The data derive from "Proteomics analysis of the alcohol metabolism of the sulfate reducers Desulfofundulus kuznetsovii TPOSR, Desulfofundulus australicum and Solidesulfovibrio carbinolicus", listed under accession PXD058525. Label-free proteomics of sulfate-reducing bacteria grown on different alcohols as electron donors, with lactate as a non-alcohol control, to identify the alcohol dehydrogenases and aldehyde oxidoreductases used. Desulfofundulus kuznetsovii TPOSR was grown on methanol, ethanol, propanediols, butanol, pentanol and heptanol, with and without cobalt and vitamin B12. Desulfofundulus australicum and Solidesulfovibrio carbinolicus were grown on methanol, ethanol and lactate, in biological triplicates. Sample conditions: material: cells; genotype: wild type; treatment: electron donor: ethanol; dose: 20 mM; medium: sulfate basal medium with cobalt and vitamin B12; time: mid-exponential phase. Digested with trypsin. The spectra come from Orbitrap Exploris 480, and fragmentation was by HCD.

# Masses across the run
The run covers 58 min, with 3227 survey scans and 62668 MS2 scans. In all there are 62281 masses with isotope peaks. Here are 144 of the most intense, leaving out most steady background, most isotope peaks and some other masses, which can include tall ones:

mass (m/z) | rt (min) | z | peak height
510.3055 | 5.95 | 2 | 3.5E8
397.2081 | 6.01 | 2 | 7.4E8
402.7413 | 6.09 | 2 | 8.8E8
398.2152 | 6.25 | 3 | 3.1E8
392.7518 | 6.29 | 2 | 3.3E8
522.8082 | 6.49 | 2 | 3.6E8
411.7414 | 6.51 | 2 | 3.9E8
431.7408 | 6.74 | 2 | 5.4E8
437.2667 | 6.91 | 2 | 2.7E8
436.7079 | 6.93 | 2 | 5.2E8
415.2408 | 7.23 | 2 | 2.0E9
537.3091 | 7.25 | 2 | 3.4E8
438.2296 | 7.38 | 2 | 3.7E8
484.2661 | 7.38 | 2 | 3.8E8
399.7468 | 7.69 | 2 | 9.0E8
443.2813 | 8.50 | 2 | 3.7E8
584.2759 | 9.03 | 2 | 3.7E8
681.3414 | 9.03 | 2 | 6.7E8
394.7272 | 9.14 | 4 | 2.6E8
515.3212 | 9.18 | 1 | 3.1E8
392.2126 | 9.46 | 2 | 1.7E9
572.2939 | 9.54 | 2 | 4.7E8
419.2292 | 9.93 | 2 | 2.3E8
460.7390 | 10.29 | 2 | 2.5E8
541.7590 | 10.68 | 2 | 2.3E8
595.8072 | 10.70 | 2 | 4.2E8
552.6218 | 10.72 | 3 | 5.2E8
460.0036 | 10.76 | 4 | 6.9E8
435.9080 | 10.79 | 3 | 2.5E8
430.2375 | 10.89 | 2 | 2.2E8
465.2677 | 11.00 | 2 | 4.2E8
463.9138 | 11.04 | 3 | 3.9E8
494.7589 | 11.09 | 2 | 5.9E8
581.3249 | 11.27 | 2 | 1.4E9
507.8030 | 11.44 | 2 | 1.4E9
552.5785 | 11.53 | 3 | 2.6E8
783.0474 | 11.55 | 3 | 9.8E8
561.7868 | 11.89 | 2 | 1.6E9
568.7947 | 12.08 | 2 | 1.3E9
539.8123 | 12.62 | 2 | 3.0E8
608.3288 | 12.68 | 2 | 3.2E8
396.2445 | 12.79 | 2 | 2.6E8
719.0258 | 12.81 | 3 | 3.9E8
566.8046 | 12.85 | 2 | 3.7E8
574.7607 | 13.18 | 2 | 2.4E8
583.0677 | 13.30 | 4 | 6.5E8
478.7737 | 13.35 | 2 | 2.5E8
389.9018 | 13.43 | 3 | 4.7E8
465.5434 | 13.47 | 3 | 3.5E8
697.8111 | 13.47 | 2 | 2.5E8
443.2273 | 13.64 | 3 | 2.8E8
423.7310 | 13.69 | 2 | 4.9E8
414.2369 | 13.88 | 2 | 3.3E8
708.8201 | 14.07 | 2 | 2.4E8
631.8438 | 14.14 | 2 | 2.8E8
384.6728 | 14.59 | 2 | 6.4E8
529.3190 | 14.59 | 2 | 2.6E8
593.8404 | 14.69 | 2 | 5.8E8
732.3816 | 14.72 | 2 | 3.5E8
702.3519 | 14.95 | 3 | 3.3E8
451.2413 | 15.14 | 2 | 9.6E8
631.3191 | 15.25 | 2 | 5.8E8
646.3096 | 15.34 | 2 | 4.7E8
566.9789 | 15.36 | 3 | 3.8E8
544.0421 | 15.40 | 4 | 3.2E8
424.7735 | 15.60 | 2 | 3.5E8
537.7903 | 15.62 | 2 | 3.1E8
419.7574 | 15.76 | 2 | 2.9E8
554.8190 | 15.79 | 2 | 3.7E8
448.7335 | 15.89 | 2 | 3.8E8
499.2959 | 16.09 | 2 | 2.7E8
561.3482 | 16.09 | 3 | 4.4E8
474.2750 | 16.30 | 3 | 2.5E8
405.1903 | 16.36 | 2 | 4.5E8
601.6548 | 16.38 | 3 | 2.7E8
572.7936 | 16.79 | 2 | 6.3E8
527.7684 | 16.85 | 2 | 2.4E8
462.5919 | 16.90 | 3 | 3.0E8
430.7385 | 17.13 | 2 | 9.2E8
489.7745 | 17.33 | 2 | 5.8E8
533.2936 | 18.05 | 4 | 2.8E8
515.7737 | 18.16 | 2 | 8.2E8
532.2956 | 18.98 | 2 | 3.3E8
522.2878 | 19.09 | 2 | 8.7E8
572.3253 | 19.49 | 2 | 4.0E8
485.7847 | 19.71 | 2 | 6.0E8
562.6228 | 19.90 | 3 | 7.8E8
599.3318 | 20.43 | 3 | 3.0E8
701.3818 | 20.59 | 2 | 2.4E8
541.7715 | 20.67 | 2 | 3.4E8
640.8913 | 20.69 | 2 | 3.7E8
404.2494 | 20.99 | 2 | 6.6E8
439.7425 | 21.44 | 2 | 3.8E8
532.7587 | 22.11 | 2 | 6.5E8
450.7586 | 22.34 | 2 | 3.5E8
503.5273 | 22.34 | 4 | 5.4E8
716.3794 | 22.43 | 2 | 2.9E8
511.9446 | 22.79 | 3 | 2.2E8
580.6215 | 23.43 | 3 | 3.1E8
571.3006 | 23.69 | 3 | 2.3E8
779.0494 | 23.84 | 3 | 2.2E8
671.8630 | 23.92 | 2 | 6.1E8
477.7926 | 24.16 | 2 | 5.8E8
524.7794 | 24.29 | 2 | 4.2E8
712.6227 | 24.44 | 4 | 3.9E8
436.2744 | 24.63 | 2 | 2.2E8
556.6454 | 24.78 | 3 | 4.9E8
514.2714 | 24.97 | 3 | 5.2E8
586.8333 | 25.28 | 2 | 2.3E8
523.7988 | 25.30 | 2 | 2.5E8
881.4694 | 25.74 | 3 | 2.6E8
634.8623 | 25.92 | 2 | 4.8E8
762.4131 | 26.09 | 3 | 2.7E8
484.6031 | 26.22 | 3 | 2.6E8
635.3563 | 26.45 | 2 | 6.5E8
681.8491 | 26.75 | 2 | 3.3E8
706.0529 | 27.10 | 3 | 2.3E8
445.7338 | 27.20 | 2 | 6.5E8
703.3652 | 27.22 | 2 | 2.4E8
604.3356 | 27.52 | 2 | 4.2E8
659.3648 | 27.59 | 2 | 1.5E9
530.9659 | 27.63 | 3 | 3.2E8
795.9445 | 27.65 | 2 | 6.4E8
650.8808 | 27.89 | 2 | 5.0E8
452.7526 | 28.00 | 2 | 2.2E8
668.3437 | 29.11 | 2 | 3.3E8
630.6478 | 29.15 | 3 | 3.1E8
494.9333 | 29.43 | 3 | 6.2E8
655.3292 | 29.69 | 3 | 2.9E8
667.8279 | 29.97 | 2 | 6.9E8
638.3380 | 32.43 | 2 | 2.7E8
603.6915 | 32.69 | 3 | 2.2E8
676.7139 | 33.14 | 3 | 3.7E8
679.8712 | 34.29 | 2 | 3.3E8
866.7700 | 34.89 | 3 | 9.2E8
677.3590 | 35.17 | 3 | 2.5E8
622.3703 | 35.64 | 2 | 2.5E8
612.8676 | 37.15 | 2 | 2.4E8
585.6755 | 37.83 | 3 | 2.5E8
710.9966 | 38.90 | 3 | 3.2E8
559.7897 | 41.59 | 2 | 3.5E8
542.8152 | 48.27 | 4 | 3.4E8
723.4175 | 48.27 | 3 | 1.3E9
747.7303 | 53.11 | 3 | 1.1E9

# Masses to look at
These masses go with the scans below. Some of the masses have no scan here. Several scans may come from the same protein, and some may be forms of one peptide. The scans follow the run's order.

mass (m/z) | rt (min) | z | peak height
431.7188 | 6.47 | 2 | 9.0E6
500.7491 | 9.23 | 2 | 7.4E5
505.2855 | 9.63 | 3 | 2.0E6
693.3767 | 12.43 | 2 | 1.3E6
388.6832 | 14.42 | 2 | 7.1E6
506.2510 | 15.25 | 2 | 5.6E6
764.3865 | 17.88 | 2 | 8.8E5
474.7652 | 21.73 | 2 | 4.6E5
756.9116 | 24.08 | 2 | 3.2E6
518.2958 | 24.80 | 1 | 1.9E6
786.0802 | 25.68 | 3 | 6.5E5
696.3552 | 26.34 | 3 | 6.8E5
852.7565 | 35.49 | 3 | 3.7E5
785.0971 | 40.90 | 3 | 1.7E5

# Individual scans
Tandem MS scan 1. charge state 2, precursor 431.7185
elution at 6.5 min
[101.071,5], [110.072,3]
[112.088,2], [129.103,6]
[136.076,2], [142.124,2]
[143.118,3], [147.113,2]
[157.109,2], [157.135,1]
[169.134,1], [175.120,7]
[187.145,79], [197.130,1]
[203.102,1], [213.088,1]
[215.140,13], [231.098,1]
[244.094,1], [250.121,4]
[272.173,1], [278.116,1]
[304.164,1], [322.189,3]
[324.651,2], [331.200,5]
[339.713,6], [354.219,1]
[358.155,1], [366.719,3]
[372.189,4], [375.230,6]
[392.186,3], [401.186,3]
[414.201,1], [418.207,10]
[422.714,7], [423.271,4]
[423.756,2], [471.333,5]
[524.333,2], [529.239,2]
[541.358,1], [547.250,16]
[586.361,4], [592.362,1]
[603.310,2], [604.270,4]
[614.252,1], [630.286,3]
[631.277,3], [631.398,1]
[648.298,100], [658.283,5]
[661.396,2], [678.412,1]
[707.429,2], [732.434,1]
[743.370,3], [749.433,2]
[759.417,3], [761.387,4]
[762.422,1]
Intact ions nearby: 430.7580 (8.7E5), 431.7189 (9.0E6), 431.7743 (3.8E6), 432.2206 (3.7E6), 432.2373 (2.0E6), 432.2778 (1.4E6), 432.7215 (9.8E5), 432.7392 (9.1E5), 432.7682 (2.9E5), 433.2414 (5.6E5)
Best match: TLTENER
Confidence: high, 99%
Source protein: Outer membrane protein assembly factor BamD (C3Y92_10390, A0A4V0YQV4, Solidesulfovibrio carbinolicus)
Peak annotations: y1 (175.120) | y2 (304.164) | y3 (418.207) | y4 (547.250) | y5 (648.298) | y5++ (324.651) | y6 (761.387) | b2 (215.140) | y1-H2O (157.109) | y4-H2O (529.239) | y5-H2O (630.286) | y5-NH3 (631.277) | y6-H2O (743.370) | y6-H2O++ (372.189) | b2-H2O (197.130) | a2 (187.145) | precursor-H2O++ (422.714) | int TE-CO (203.102) | int TE-H2O (213.088) | int TE (231.098) | int EN (244.094) | imm. R-NH3 (112.088)

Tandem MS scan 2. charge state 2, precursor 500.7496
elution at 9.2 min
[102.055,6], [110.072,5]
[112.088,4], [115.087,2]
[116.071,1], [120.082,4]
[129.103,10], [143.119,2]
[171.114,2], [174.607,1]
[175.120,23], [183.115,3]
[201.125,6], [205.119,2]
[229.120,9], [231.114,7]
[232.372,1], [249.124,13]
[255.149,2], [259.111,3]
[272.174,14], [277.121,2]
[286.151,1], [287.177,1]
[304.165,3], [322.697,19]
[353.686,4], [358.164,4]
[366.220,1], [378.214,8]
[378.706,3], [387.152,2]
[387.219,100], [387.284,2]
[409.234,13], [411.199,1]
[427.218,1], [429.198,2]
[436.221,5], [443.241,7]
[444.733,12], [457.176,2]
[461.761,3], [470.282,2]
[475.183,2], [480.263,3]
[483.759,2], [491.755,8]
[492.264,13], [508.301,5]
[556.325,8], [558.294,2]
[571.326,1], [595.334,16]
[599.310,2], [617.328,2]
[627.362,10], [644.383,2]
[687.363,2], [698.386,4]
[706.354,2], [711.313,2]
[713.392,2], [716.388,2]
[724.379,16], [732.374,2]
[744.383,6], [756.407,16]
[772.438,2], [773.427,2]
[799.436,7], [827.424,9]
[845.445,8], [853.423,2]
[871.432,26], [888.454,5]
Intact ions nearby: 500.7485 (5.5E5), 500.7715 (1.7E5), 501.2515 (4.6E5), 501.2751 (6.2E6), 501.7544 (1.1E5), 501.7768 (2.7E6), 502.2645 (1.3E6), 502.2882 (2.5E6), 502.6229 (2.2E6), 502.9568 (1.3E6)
Best match: EFESVHPR
Confidence: high, 99%
Source protein: Outer membrane protein assembly factor BamD (C3Y92_10390, A0A4V0YQV4, Solidesulfovibrio carbinolicus)
Peak annotations: y1 (175.120) | y2 (272.174) | y3 (409.234) | y4 (508.301) | y5 (595.334) | y6 (724.379) | y7++ (436.221) | b2 (277.121) | y2-NH3 (255.149) | y6-H2O++ (353.686) | y7-H2O++ (427.218) | b2-H2O (259.111) | b4-H2O (475.183) | b6-H2O (711.313) | a1 (102.055) | a2 (249.124) | imm. H (110.072) | imm. R-NH3 (112.088) | imm. F (120.082)
Probable co-eluting peptide: LDEALRER, 2+, precursor 501.27. Ions: b2 (229.120) | y2 (304.165) | b3 (358.164) | b4 (429.198) | y5 (644.383) | b6 (698.386) | y6 (773.427) | y7 (888.454)

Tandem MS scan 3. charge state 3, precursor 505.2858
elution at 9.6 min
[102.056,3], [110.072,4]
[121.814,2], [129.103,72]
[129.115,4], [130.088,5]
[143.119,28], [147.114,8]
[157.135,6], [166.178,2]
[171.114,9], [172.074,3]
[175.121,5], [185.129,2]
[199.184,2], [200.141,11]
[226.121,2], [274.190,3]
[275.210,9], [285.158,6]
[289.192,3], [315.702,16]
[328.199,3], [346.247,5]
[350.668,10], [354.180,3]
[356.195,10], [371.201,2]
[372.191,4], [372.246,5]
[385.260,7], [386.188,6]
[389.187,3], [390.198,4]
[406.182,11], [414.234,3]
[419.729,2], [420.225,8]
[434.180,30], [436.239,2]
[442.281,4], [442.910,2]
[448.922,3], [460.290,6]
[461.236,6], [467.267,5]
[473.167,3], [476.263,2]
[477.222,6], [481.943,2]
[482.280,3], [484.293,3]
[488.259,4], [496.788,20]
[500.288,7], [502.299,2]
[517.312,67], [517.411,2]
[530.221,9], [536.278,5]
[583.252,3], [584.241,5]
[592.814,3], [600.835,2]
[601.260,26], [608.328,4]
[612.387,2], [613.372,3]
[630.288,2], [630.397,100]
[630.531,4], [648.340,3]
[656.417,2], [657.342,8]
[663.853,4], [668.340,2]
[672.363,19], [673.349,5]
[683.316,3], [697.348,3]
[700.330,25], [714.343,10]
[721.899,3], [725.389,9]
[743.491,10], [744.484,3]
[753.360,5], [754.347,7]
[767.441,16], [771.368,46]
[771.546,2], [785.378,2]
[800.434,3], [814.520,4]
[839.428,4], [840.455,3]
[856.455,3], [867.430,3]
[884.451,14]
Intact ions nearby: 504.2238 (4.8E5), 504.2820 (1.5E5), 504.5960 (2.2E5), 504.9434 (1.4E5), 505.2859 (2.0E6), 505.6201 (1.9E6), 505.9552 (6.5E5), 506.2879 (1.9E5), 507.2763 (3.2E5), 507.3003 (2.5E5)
Best match: AVKDNGDAILGNAKK
Confidence: high, 99%
Source protein: Acid phosphatase (C3Y92_07645, A0A4P6HPL4, Solidesulfovibrio carbinolicus)
Peak annotations: y1 (147.114) | y2 (275.210) | y3 (346.247) | y4 (460.290) | y5 (517.312) | y6 (630.397) | y6++ (315.702) | y7++ (372.246) | y8 (814.520) | y12++ (608.328) | y13++ (672.363) | y14++ (721.899) | b2 (171.114) | b4 (414.234) | b7 (700.330) | b7++ (350.668) | b8 (771.368) | b8++ (386.188) | b9 (884.451) | y1-H2O (129.103) | y1-NH3 (130.088) | y4-H2O (442.281) | y5-NH3 (500.288) | y6-NH3 (613.372) | y13-NH3++ (663.853) | b8-H2O (753.360) | b8-NH3 (754.347) | b9-NH3 (867.430) | a2 (143.119) | a9 (856.455) | int AI-CO (157.135) | int NG (172.074) | int AI (185.129) | int AK (200.141) | int LGN (285.158) | int LGNA (356.195)

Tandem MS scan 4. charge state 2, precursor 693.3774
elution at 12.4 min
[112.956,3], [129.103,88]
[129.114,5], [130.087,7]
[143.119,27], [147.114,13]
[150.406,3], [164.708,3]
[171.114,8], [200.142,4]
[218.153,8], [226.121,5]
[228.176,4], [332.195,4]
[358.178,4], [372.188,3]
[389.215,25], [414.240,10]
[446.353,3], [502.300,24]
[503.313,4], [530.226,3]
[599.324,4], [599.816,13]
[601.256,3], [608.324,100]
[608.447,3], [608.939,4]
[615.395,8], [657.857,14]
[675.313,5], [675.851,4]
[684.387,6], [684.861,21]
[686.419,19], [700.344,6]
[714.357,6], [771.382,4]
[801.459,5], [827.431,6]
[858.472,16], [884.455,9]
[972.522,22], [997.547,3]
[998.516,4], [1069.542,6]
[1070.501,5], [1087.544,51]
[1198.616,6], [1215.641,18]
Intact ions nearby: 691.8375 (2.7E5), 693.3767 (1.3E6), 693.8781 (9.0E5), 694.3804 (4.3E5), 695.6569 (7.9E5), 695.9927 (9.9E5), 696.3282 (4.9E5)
Against scan 3, this peptide measures about 128.10 Da lighter. Shared peaks include that scan's b2, b4, b8, b9 and y1. Shifted by that mass: scan 3's y3 to 218.153 (y2 here), y4 to 332.195 (y3 here), y5 to 389.215 (y4 here), y6 to 502.300 (y5 here), y8 to 686.419 (y7 here).
Best match: AVKDNGDAILGNAK
Confidence: high, 99%
Source protein: Acid phosphatase (C3Y92_07645, A0A4P6HPL4, Solidesulfovibrio carbinolicus)
Peak annotations: y1 (147.114) | y2 (218.153) | y3 (332.195) | y4 (389.215) | y5 (502.300) | y6 (615.395) | y7 (686.419) | y8 (801.459) | y9 (858.472) | y10 (972.522) | y11 (1087.544) | y12 (1215.641) | y12++ (608.324) | y13++ (657.857) | b2 (171.114) | b4 (414.240) | b8 (771.382) | b9 (884.455) | b10 (997.547) | y1-H2O (129.103) | y1-NH3 (130.087) | y2-H2O (200.142) | y4-NH3 (372.188) | y11-H2O (1069.542) | y11-NH3 (1070.501) | y12-NH3 (1198.616) | y12-H2O++ (599.324) | y12-NH3++ (599.816) | a2 (143.119) | precursor-NH3++ (684.861)

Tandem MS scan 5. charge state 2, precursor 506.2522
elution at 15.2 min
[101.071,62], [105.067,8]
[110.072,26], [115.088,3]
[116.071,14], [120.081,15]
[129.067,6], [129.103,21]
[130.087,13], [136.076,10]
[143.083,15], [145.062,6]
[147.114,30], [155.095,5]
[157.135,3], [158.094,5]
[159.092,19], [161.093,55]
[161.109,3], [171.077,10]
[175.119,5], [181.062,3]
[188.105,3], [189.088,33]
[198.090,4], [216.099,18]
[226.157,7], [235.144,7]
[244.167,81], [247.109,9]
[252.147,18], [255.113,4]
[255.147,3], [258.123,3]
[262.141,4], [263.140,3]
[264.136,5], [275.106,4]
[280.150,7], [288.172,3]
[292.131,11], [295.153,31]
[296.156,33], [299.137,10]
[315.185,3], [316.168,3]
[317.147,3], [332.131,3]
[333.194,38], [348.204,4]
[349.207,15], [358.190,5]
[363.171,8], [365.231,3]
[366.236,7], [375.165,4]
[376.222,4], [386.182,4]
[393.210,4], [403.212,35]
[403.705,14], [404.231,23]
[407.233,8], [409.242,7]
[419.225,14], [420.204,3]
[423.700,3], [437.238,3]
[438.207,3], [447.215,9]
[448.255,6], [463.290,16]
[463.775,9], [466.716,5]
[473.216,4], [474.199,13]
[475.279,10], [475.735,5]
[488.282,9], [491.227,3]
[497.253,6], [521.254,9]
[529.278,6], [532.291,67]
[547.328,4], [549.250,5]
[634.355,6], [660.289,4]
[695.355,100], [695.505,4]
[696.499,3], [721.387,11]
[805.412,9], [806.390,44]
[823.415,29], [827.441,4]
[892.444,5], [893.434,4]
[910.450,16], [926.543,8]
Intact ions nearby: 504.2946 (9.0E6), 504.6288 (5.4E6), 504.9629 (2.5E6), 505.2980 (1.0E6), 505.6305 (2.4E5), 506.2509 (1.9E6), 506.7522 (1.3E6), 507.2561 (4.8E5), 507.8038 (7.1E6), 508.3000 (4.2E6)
Best match: TSQYGAAWK
Confidence: high, 99%
Source protein: Outer membrane protein assembly factor BamD (C3Y92_10390, A0A4V0YQV4, Solidesulfovibrio carbinolicus)
Peak annotations: y1 (147.114) | y2 (333.194) | y3 (404.231) | y5 (532.291) | y6 (695.355) | y7 (823.415) | y8 (910.450) | b2 (189.088) | b3 (317.147) | y1-H2O (129.103) | y1-NH3 (130.087) | y2-H2O (315.185) | y2-NH3 (316.168) | y7-NH3 (806.390) | y8-H2O (892.444) | y8-NH3++ (447.215) | b2-H2O (171.077) | b3-H2O (299.137) | a2 (161.093) | int AA-CO (115.088) | int GA (129.067) | int AA (143.083) | int SQ-CO (188.105) | int SQ-H2O (198.090) | int SQ (216.099) | int AW (258.123) | int QY-CO (264.136) | int QY (292.131) | int YGAA (363.171) | int GAAW (386.182) | imm. Q (101.071) | imm. Y (136.076) | imm. W (159.092)

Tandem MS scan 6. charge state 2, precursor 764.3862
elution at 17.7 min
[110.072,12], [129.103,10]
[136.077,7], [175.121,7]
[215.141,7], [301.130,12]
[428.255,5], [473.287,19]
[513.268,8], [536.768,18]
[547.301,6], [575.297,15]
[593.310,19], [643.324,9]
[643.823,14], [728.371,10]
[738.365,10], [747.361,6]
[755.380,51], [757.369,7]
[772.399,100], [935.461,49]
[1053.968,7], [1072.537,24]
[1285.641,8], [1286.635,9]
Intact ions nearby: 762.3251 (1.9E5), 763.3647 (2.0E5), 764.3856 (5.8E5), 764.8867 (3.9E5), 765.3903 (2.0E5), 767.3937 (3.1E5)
Best match: EIGGVHYPSDVAAGR
Confidence: fairly high, 90%
Source protein: Acid phosphatase (C3Y92_07645, A0A4P6HPL4, Solidesulfovibrio carbinolicus)
Peak annotations: y1 (175.121) | y5 (473.287) | y8 (772.399) | y9 (935.461) | y10 (1072.537) | y10++ (536.768) | y13 (1285.641) | y13++ (643.324) | b6 (593.310) | b6-H2O (575.297) | b7-H2O (738.365) | a2 (215.141) | precursor-H2O++ (755.380) | int HY (301.130) | imm. H (110.072) | imm. Y (136.077) | y13++ M+1 (643.823) | y13 M+1 (1286.635)

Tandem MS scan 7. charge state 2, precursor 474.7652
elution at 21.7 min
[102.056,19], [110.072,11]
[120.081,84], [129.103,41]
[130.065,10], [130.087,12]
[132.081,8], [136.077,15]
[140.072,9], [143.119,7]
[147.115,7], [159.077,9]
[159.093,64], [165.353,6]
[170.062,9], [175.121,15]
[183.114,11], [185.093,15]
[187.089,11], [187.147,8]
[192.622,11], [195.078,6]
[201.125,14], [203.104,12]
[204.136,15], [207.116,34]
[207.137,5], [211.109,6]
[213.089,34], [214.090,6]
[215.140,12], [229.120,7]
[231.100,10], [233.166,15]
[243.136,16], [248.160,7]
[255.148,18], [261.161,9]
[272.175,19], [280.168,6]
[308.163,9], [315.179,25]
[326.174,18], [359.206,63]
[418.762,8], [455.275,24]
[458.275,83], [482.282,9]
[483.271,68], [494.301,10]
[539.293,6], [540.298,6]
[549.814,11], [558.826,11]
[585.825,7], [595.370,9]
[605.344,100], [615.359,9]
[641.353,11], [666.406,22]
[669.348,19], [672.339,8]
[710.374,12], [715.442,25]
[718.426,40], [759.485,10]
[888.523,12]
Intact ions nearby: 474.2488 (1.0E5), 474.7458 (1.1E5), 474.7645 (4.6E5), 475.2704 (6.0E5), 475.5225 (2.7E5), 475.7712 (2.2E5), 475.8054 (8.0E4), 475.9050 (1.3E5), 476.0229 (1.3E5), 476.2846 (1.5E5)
Best match: ETLFVSPR
Confidence: high, 99%
Source protein: Acid phosphatase (C3Y92_07645, A0A4P6HPL4, Solidesulfovibrio carbinolicus)
Peak annotations: y1 (175.121) | y2 (272.175) | y3 (359.206) | y4 (458.275) | y5 (605.344) | y6 (718.426) | b2 (231.100) | y2-NH3 (255.148) | b2-H2O (213.089) | b3-H2O (326.174) | a1 (102.056) | a2 (203.104) | int SP (185.093) | int TL-CO (187.147) | int TL (215.140) | int LF-CO (233.166) | int LF (261.161) | imm. F (120.081)

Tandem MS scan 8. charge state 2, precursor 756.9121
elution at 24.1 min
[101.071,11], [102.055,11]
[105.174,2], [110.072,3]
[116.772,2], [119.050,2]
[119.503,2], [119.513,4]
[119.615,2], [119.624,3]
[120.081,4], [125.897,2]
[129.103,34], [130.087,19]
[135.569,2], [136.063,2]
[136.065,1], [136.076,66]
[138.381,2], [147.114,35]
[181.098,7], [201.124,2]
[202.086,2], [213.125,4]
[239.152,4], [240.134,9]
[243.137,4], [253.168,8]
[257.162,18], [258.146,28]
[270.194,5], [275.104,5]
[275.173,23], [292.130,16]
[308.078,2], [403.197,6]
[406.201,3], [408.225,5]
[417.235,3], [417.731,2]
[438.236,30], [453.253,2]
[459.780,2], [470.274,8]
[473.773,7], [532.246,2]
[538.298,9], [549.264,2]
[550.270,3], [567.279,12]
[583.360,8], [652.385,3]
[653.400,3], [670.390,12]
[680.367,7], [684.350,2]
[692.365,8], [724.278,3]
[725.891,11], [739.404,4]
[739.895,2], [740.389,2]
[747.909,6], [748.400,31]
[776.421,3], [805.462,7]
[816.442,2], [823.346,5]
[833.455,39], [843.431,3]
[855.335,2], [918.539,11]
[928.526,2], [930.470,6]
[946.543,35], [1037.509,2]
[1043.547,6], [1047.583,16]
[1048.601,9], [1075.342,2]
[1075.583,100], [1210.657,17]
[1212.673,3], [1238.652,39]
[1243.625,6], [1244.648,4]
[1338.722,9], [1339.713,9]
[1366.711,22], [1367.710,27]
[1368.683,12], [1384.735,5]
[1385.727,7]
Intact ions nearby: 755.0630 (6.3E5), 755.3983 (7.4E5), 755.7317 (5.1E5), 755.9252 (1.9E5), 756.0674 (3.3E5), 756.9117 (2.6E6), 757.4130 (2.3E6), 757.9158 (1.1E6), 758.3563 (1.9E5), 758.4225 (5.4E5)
Best match: LRAELSYLEYQK
Confidence: high, 99%
Source protein: Outer membrane protein assembly factor BamD (C3Y92_10390, A0A4V0YQV4, Solidesulfovibrio carbinolicus)
Peak annotations: y1 (147.114) | y2 (275.173) | y3 (438.236) | y4 (567.279) | y5 (680.367) | y6 (843.431) | y7 (930.470) | y8 (1043.547) | y10 (1243.625) | b2 (270.194) | b4 (470.274) | b5 (583.360) | b6 (670.390) | b7 (833.455) | b7++ (417.235) | b8 (946.543) | b8++ (473.773) | b9 (1075.583) | b9++ (538.298) | b10 (1238.652) | b11 (1366.711) | y1-H2O (129.103) | y1-NH3 (130.087) | y2-H2O (257.162) | y2-NH3 (258.146) | y4-H2O (549.264) | b2-NH3 (253.168) | b4-NH3 (453.253) | b6-H2O (652.385) | b7-H2O++ (408.225) | b8-H2O (928.526) | a7 (805.462) | a9 (1047.583) | a10 (1210.657) | precursor-H2O++ (747.909) | precursor-NH3++ (748.400) | int LS (201.124) | int EL (243.137) | int YQ (292.130) | int YLE (406.201) | imm. Q (101.071) | imm. E (102.055) | imm. Y (136.076) | b11 M+1 (1367.710)

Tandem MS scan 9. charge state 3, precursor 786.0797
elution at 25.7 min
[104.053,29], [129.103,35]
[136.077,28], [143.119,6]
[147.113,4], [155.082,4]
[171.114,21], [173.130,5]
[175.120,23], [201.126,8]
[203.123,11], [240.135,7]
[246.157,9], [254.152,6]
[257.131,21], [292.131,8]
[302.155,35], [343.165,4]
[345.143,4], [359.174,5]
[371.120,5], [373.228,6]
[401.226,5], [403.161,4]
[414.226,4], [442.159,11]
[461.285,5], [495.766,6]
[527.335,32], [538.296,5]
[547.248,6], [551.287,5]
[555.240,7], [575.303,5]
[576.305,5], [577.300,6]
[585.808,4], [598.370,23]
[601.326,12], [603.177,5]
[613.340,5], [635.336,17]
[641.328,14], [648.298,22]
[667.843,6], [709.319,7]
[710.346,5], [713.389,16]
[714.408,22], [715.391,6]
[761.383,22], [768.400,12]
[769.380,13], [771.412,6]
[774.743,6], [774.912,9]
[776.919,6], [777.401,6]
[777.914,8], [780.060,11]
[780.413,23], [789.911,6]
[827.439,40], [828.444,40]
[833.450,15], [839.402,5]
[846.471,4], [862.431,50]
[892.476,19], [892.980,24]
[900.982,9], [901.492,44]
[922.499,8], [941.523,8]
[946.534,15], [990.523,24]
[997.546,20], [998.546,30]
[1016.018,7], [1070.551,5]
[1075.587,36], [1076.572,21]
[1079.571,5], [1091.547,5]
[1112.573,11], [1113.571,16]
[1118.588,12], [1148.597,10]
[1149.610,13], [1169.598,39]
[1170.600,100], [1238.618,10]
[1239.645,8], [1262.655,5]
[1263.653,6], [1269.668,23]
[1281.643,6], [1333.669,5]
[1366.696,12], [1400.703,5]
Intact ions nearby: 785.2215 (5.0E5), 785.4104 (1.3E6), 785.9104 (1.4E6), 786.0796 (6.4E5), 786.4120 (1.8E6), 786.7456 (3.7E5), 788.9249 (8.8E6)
Against scan 8, this peptide measures about 843.41 Da heavier. Recurring here: scan 8's b7, b8, b9, b9++ and b11. Shifted by that mass: that scan's y1 to 990.523 (y8 here), y2 to 1118.588 (y9 here), y3 to 1281.643 (y10 here).
Best match: LRAELSYLEYQKTLTENER
Confidence: high, 99%
Source protein: Outer membrane protein assembly factor BamD (C3Y92_10390, A0A4V0YQV4, Solidesulfovibrio carbinolicus)
Peak annotations: y1 (175.120) | y4 (547.248) | y5 (648.298) | y6 (761.383) | y7 (862.431) | y8 (990.523) | y8++ (495.766) | y9 (1118.588) | y10 (1281.643) | y10++ (641.328) | b7 (833.450) | b8 (946.534) | b9 (1075.587) | b9++ (538.296) | b11 (1366.696) | b18++ (1091.547) | y9-NH3++ (551.287) | y10-H2O (1263.653) | y18-NH3++ (1113.571) | b13-NH3++ (789.911) | precursor-NH3+++ (780.413) | int TEN (345.143) | imm. Y (136.077)
Probable co-eluting peptide: VAMVGDGINDAPALAR, 2+, precursor 785.41. Ions: b2 (171.114) | y2 (246.157) | b3 (302.155) | b4 (401.226) | y5 (527.335) | y6 (598.370) | y8 (827.439) | y10 (997.546) | y11 (1112.573) | y12 (1169.598)

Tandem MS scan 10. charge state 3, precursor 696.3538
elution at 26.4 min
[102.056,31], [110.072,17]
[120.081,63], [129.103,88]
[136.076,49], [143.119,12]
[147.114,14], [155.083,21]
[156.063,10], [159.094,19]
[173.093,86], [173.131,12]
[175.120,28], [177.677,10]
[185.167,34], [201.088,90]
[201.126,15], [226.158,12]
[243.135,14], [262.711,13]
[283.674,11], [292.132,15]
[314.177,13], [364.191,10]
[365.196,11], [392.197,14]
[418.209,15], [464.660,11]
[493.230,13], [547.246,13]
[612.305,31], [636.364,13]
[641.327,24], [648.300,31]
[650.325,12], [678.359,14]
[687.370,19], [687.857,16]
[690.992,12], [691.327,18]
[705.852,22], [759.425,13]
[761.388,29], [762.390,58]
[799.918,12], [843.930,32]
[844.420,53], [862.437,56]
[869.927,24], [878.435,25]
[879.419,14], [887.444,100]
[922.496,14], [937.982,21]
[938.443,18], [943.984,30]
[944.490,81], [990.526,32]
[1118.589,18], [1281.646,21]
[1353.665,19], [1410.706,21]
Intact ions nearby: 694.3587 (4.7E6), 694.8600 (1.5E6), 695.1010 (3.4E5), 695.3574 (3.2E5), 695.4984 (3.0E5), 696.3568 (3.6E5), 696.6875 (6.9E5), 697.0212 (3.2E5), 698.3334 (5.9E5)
Compared with scan 9, the neutral mass is about 269.18 Da lighter. Recurring here: scan 9's y4, y5, y6, y7, y8, y9, y10 and y10++.
Best match: AELSYLEYQKTLTENER
Confidence: high, 99%
Source protein: Outer membrane protein assembly factor BamD (C3Y92_10390, A0A4V0YQV4, Solidesulfovibrio carbinolicus)
Peak annotations: y1 (175.120) | y3 (418.209) | y4 (547.246) | y5 (648.300) | y6 (761.388) | y7 (862.437) | y8 (990.526) | y9 (1118.589) | y10 (1281.646) | y10++ (641.327) | y11 (1410.706) | y11++ (705.852) | y12++ (762.390) | y13++ (843.930) | y14++ (887.444) | y15++ (943.984) | b2 (201.088) | b3 (314.177) | y7-H2O (844.420) | y14-H2O++ (878.435) | a2 (173.093) | int LS-CO (173.131) | int LS (201.126) | int EL (243.135) | int YQ (292.132) | int LSY (364.191) | int ELSY (493.230) | imm. E (102.056) | imm. Y (136.076)

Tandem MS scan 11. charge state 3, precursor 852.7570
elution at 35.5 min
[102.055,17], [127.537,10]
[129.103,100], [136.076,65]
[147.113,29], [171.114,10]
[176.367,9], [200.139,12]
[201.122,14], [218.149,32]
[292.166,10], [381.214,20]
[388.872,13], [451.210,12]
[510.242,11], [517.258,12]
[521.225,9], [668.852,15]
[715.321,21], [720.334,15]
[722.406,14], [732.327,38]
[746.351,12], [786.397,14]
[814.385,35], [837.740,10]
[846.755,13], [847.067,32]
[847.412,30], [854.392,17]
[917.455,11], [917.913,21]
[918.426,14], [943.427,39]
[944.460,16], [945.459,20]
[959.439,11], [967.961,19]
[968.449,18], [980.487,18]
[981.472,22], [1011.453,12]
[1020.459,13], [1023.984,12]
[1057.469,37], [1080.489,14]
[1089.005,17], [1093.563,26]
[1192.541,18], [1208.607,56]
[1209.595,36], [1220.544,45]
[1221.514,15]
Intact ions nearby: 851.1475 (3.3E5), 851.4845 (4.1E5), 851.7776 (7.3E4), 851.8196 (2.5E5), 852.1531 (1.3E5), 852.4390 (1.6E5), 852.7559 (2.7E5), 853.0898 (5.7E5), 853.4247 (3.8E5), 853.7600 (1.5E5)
Best match: RYMYTVENYKDLEEVLEYAK
Confidence: high, 99%
Source protein: Outer membrane protein assembly factor BamD (C3Y92_10390, A0A4V0YQV4, Solidesulfovibrio carbinolicus)
Peak annotations: y1 (147.113) | y2 (218.149) | y3 (381.214) | y6 (722.406) | y8 (980.487) | y9 (1093.563) | y10 (1208.607) | y11++ (668.852) | b3 (451.210) | b5 (715.321) | b6 (814.385) | b7 (943.427) | b8 (1057.469) | b9 (1220.544) | b11++ (732.327) | b14++ (917.913) | b16++ (1023.984) | y1-H2O (129.103) | y2-H2O (200.139) | y2-NH3 (201.122) | a6 (786.397) | a9 (1192.541) | precursor-H2O+++ (846.755) | precursor-NH3+++ (847.067) | int YK (292.166) | imm. E (102.055) | imm. Y (136.076)

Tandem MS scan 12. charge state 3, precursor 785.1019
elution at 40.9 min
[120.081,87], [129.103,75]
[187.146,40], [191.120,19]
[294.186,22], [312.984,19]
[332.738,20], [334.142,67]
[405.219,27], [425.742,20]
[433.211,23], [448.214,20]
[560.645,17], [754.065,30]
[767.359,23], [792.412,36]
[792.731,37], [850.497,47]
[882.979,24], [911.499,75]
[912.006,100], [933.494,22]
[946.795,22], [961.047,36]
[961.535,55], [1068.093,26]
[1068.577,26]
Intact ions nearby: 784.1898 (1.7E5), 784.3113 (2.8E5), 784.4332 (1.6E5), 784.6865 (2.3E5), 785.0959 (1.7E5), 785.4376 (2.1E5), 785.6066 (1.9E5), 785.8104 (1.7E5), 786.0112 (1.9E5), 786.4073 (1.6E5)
Best match: FADVVGPQFTAEKLPVAAAFFK
Confidence: fairly high, 90%
Source protein: Acid phosphatase (C3Y92_07645, A0A4P6HPL4, Solidesulfovibrio carbinolicus)
Peak annotations: y2 (294.186) | y8 (850.497) | y8++ (425.742) | y16++ (882.979) | y17++ (911.499) | y18++ (961.047) | y20++ (1068.093) | b3 (334.142) | b4 (433.211) | y1-H2O (129.103) | b15-NH3++ (792.412) | a2 (191.120) | a4 (405.219) | imm. F (120.081) | y17++ M+1 (912.006)

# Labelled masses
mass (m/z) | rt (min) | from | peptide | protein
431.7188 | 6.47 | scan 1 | TLTENER | Outer membrane protein assembly factor BamD (A0A4V0YQV4)
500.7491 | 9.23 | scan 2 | EFESVHPR | Outer membrane protein assembly factor BamD (A0A4V0YQV4)
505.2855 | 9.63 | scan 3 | AVKDNGDAILGNAKK | Acid phosphatase (A0A4P6HPL4)
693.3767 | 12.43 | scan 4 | AVKDNGDAILGNAK | Acid phosphatase (A0A4P6HPL4)
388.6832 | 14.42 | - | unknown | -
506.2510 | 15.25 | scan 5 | TSQYGAAWK | Outer membrane protein assembly factor BamD (A0A4V0YQV4)
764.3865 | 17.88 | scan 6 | EIGGVHYPSDVAAGR | Acid phosphatase (A0A4P6HPL4)
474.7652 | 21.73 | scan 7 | ETLFVSPR | Acid phosphatase (A0A4P6HPL4)
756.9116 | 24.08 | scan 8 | LRAELSYLEYQK | Outer membrane protein assembly factor BamD (A0A4V0YQV4)
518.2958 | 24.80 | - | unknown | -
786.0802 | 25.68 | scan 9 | LRAELSYLEYQKTLTENER | Outer membrane protein assembly factor BamD (A0A4V0YQV4)
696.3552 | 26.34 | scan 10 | AELSYLEYQKTLTENER | Outer membrane protein assembly factor BamD (A0A4V0YQV4)
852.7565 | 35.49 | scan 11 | RYMYTVENYKDLEEVLEYAK | Outer membrane protein assembly factor BamD (A0A4V0YQV4)
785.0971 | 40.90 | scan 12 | FADVVGPQFTAEKLPVAAAFFK | Acid phosphatase (A0A4P6HPL4)

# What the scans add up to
- Scans 1, 2, 5, 8, 9, 10 and 11: 7 peptides of Outer membrane protein assembly factor BamD (C3Y92_10390, A0A4V0YQV4, Solidesulfovibrio carbinolicus). These scans cover residues 99-106 and 183-230 of its 245 residues.
- Scans 3, 4, 6, 7 and 12: 5 peptides of Acid phosphatase (C3Y92_07645, A0A4P6HPL4, Solidesulfovibrio carbinolicus). These scans cover residues 23-30, 82-118 and 182-196 of its 231 residues.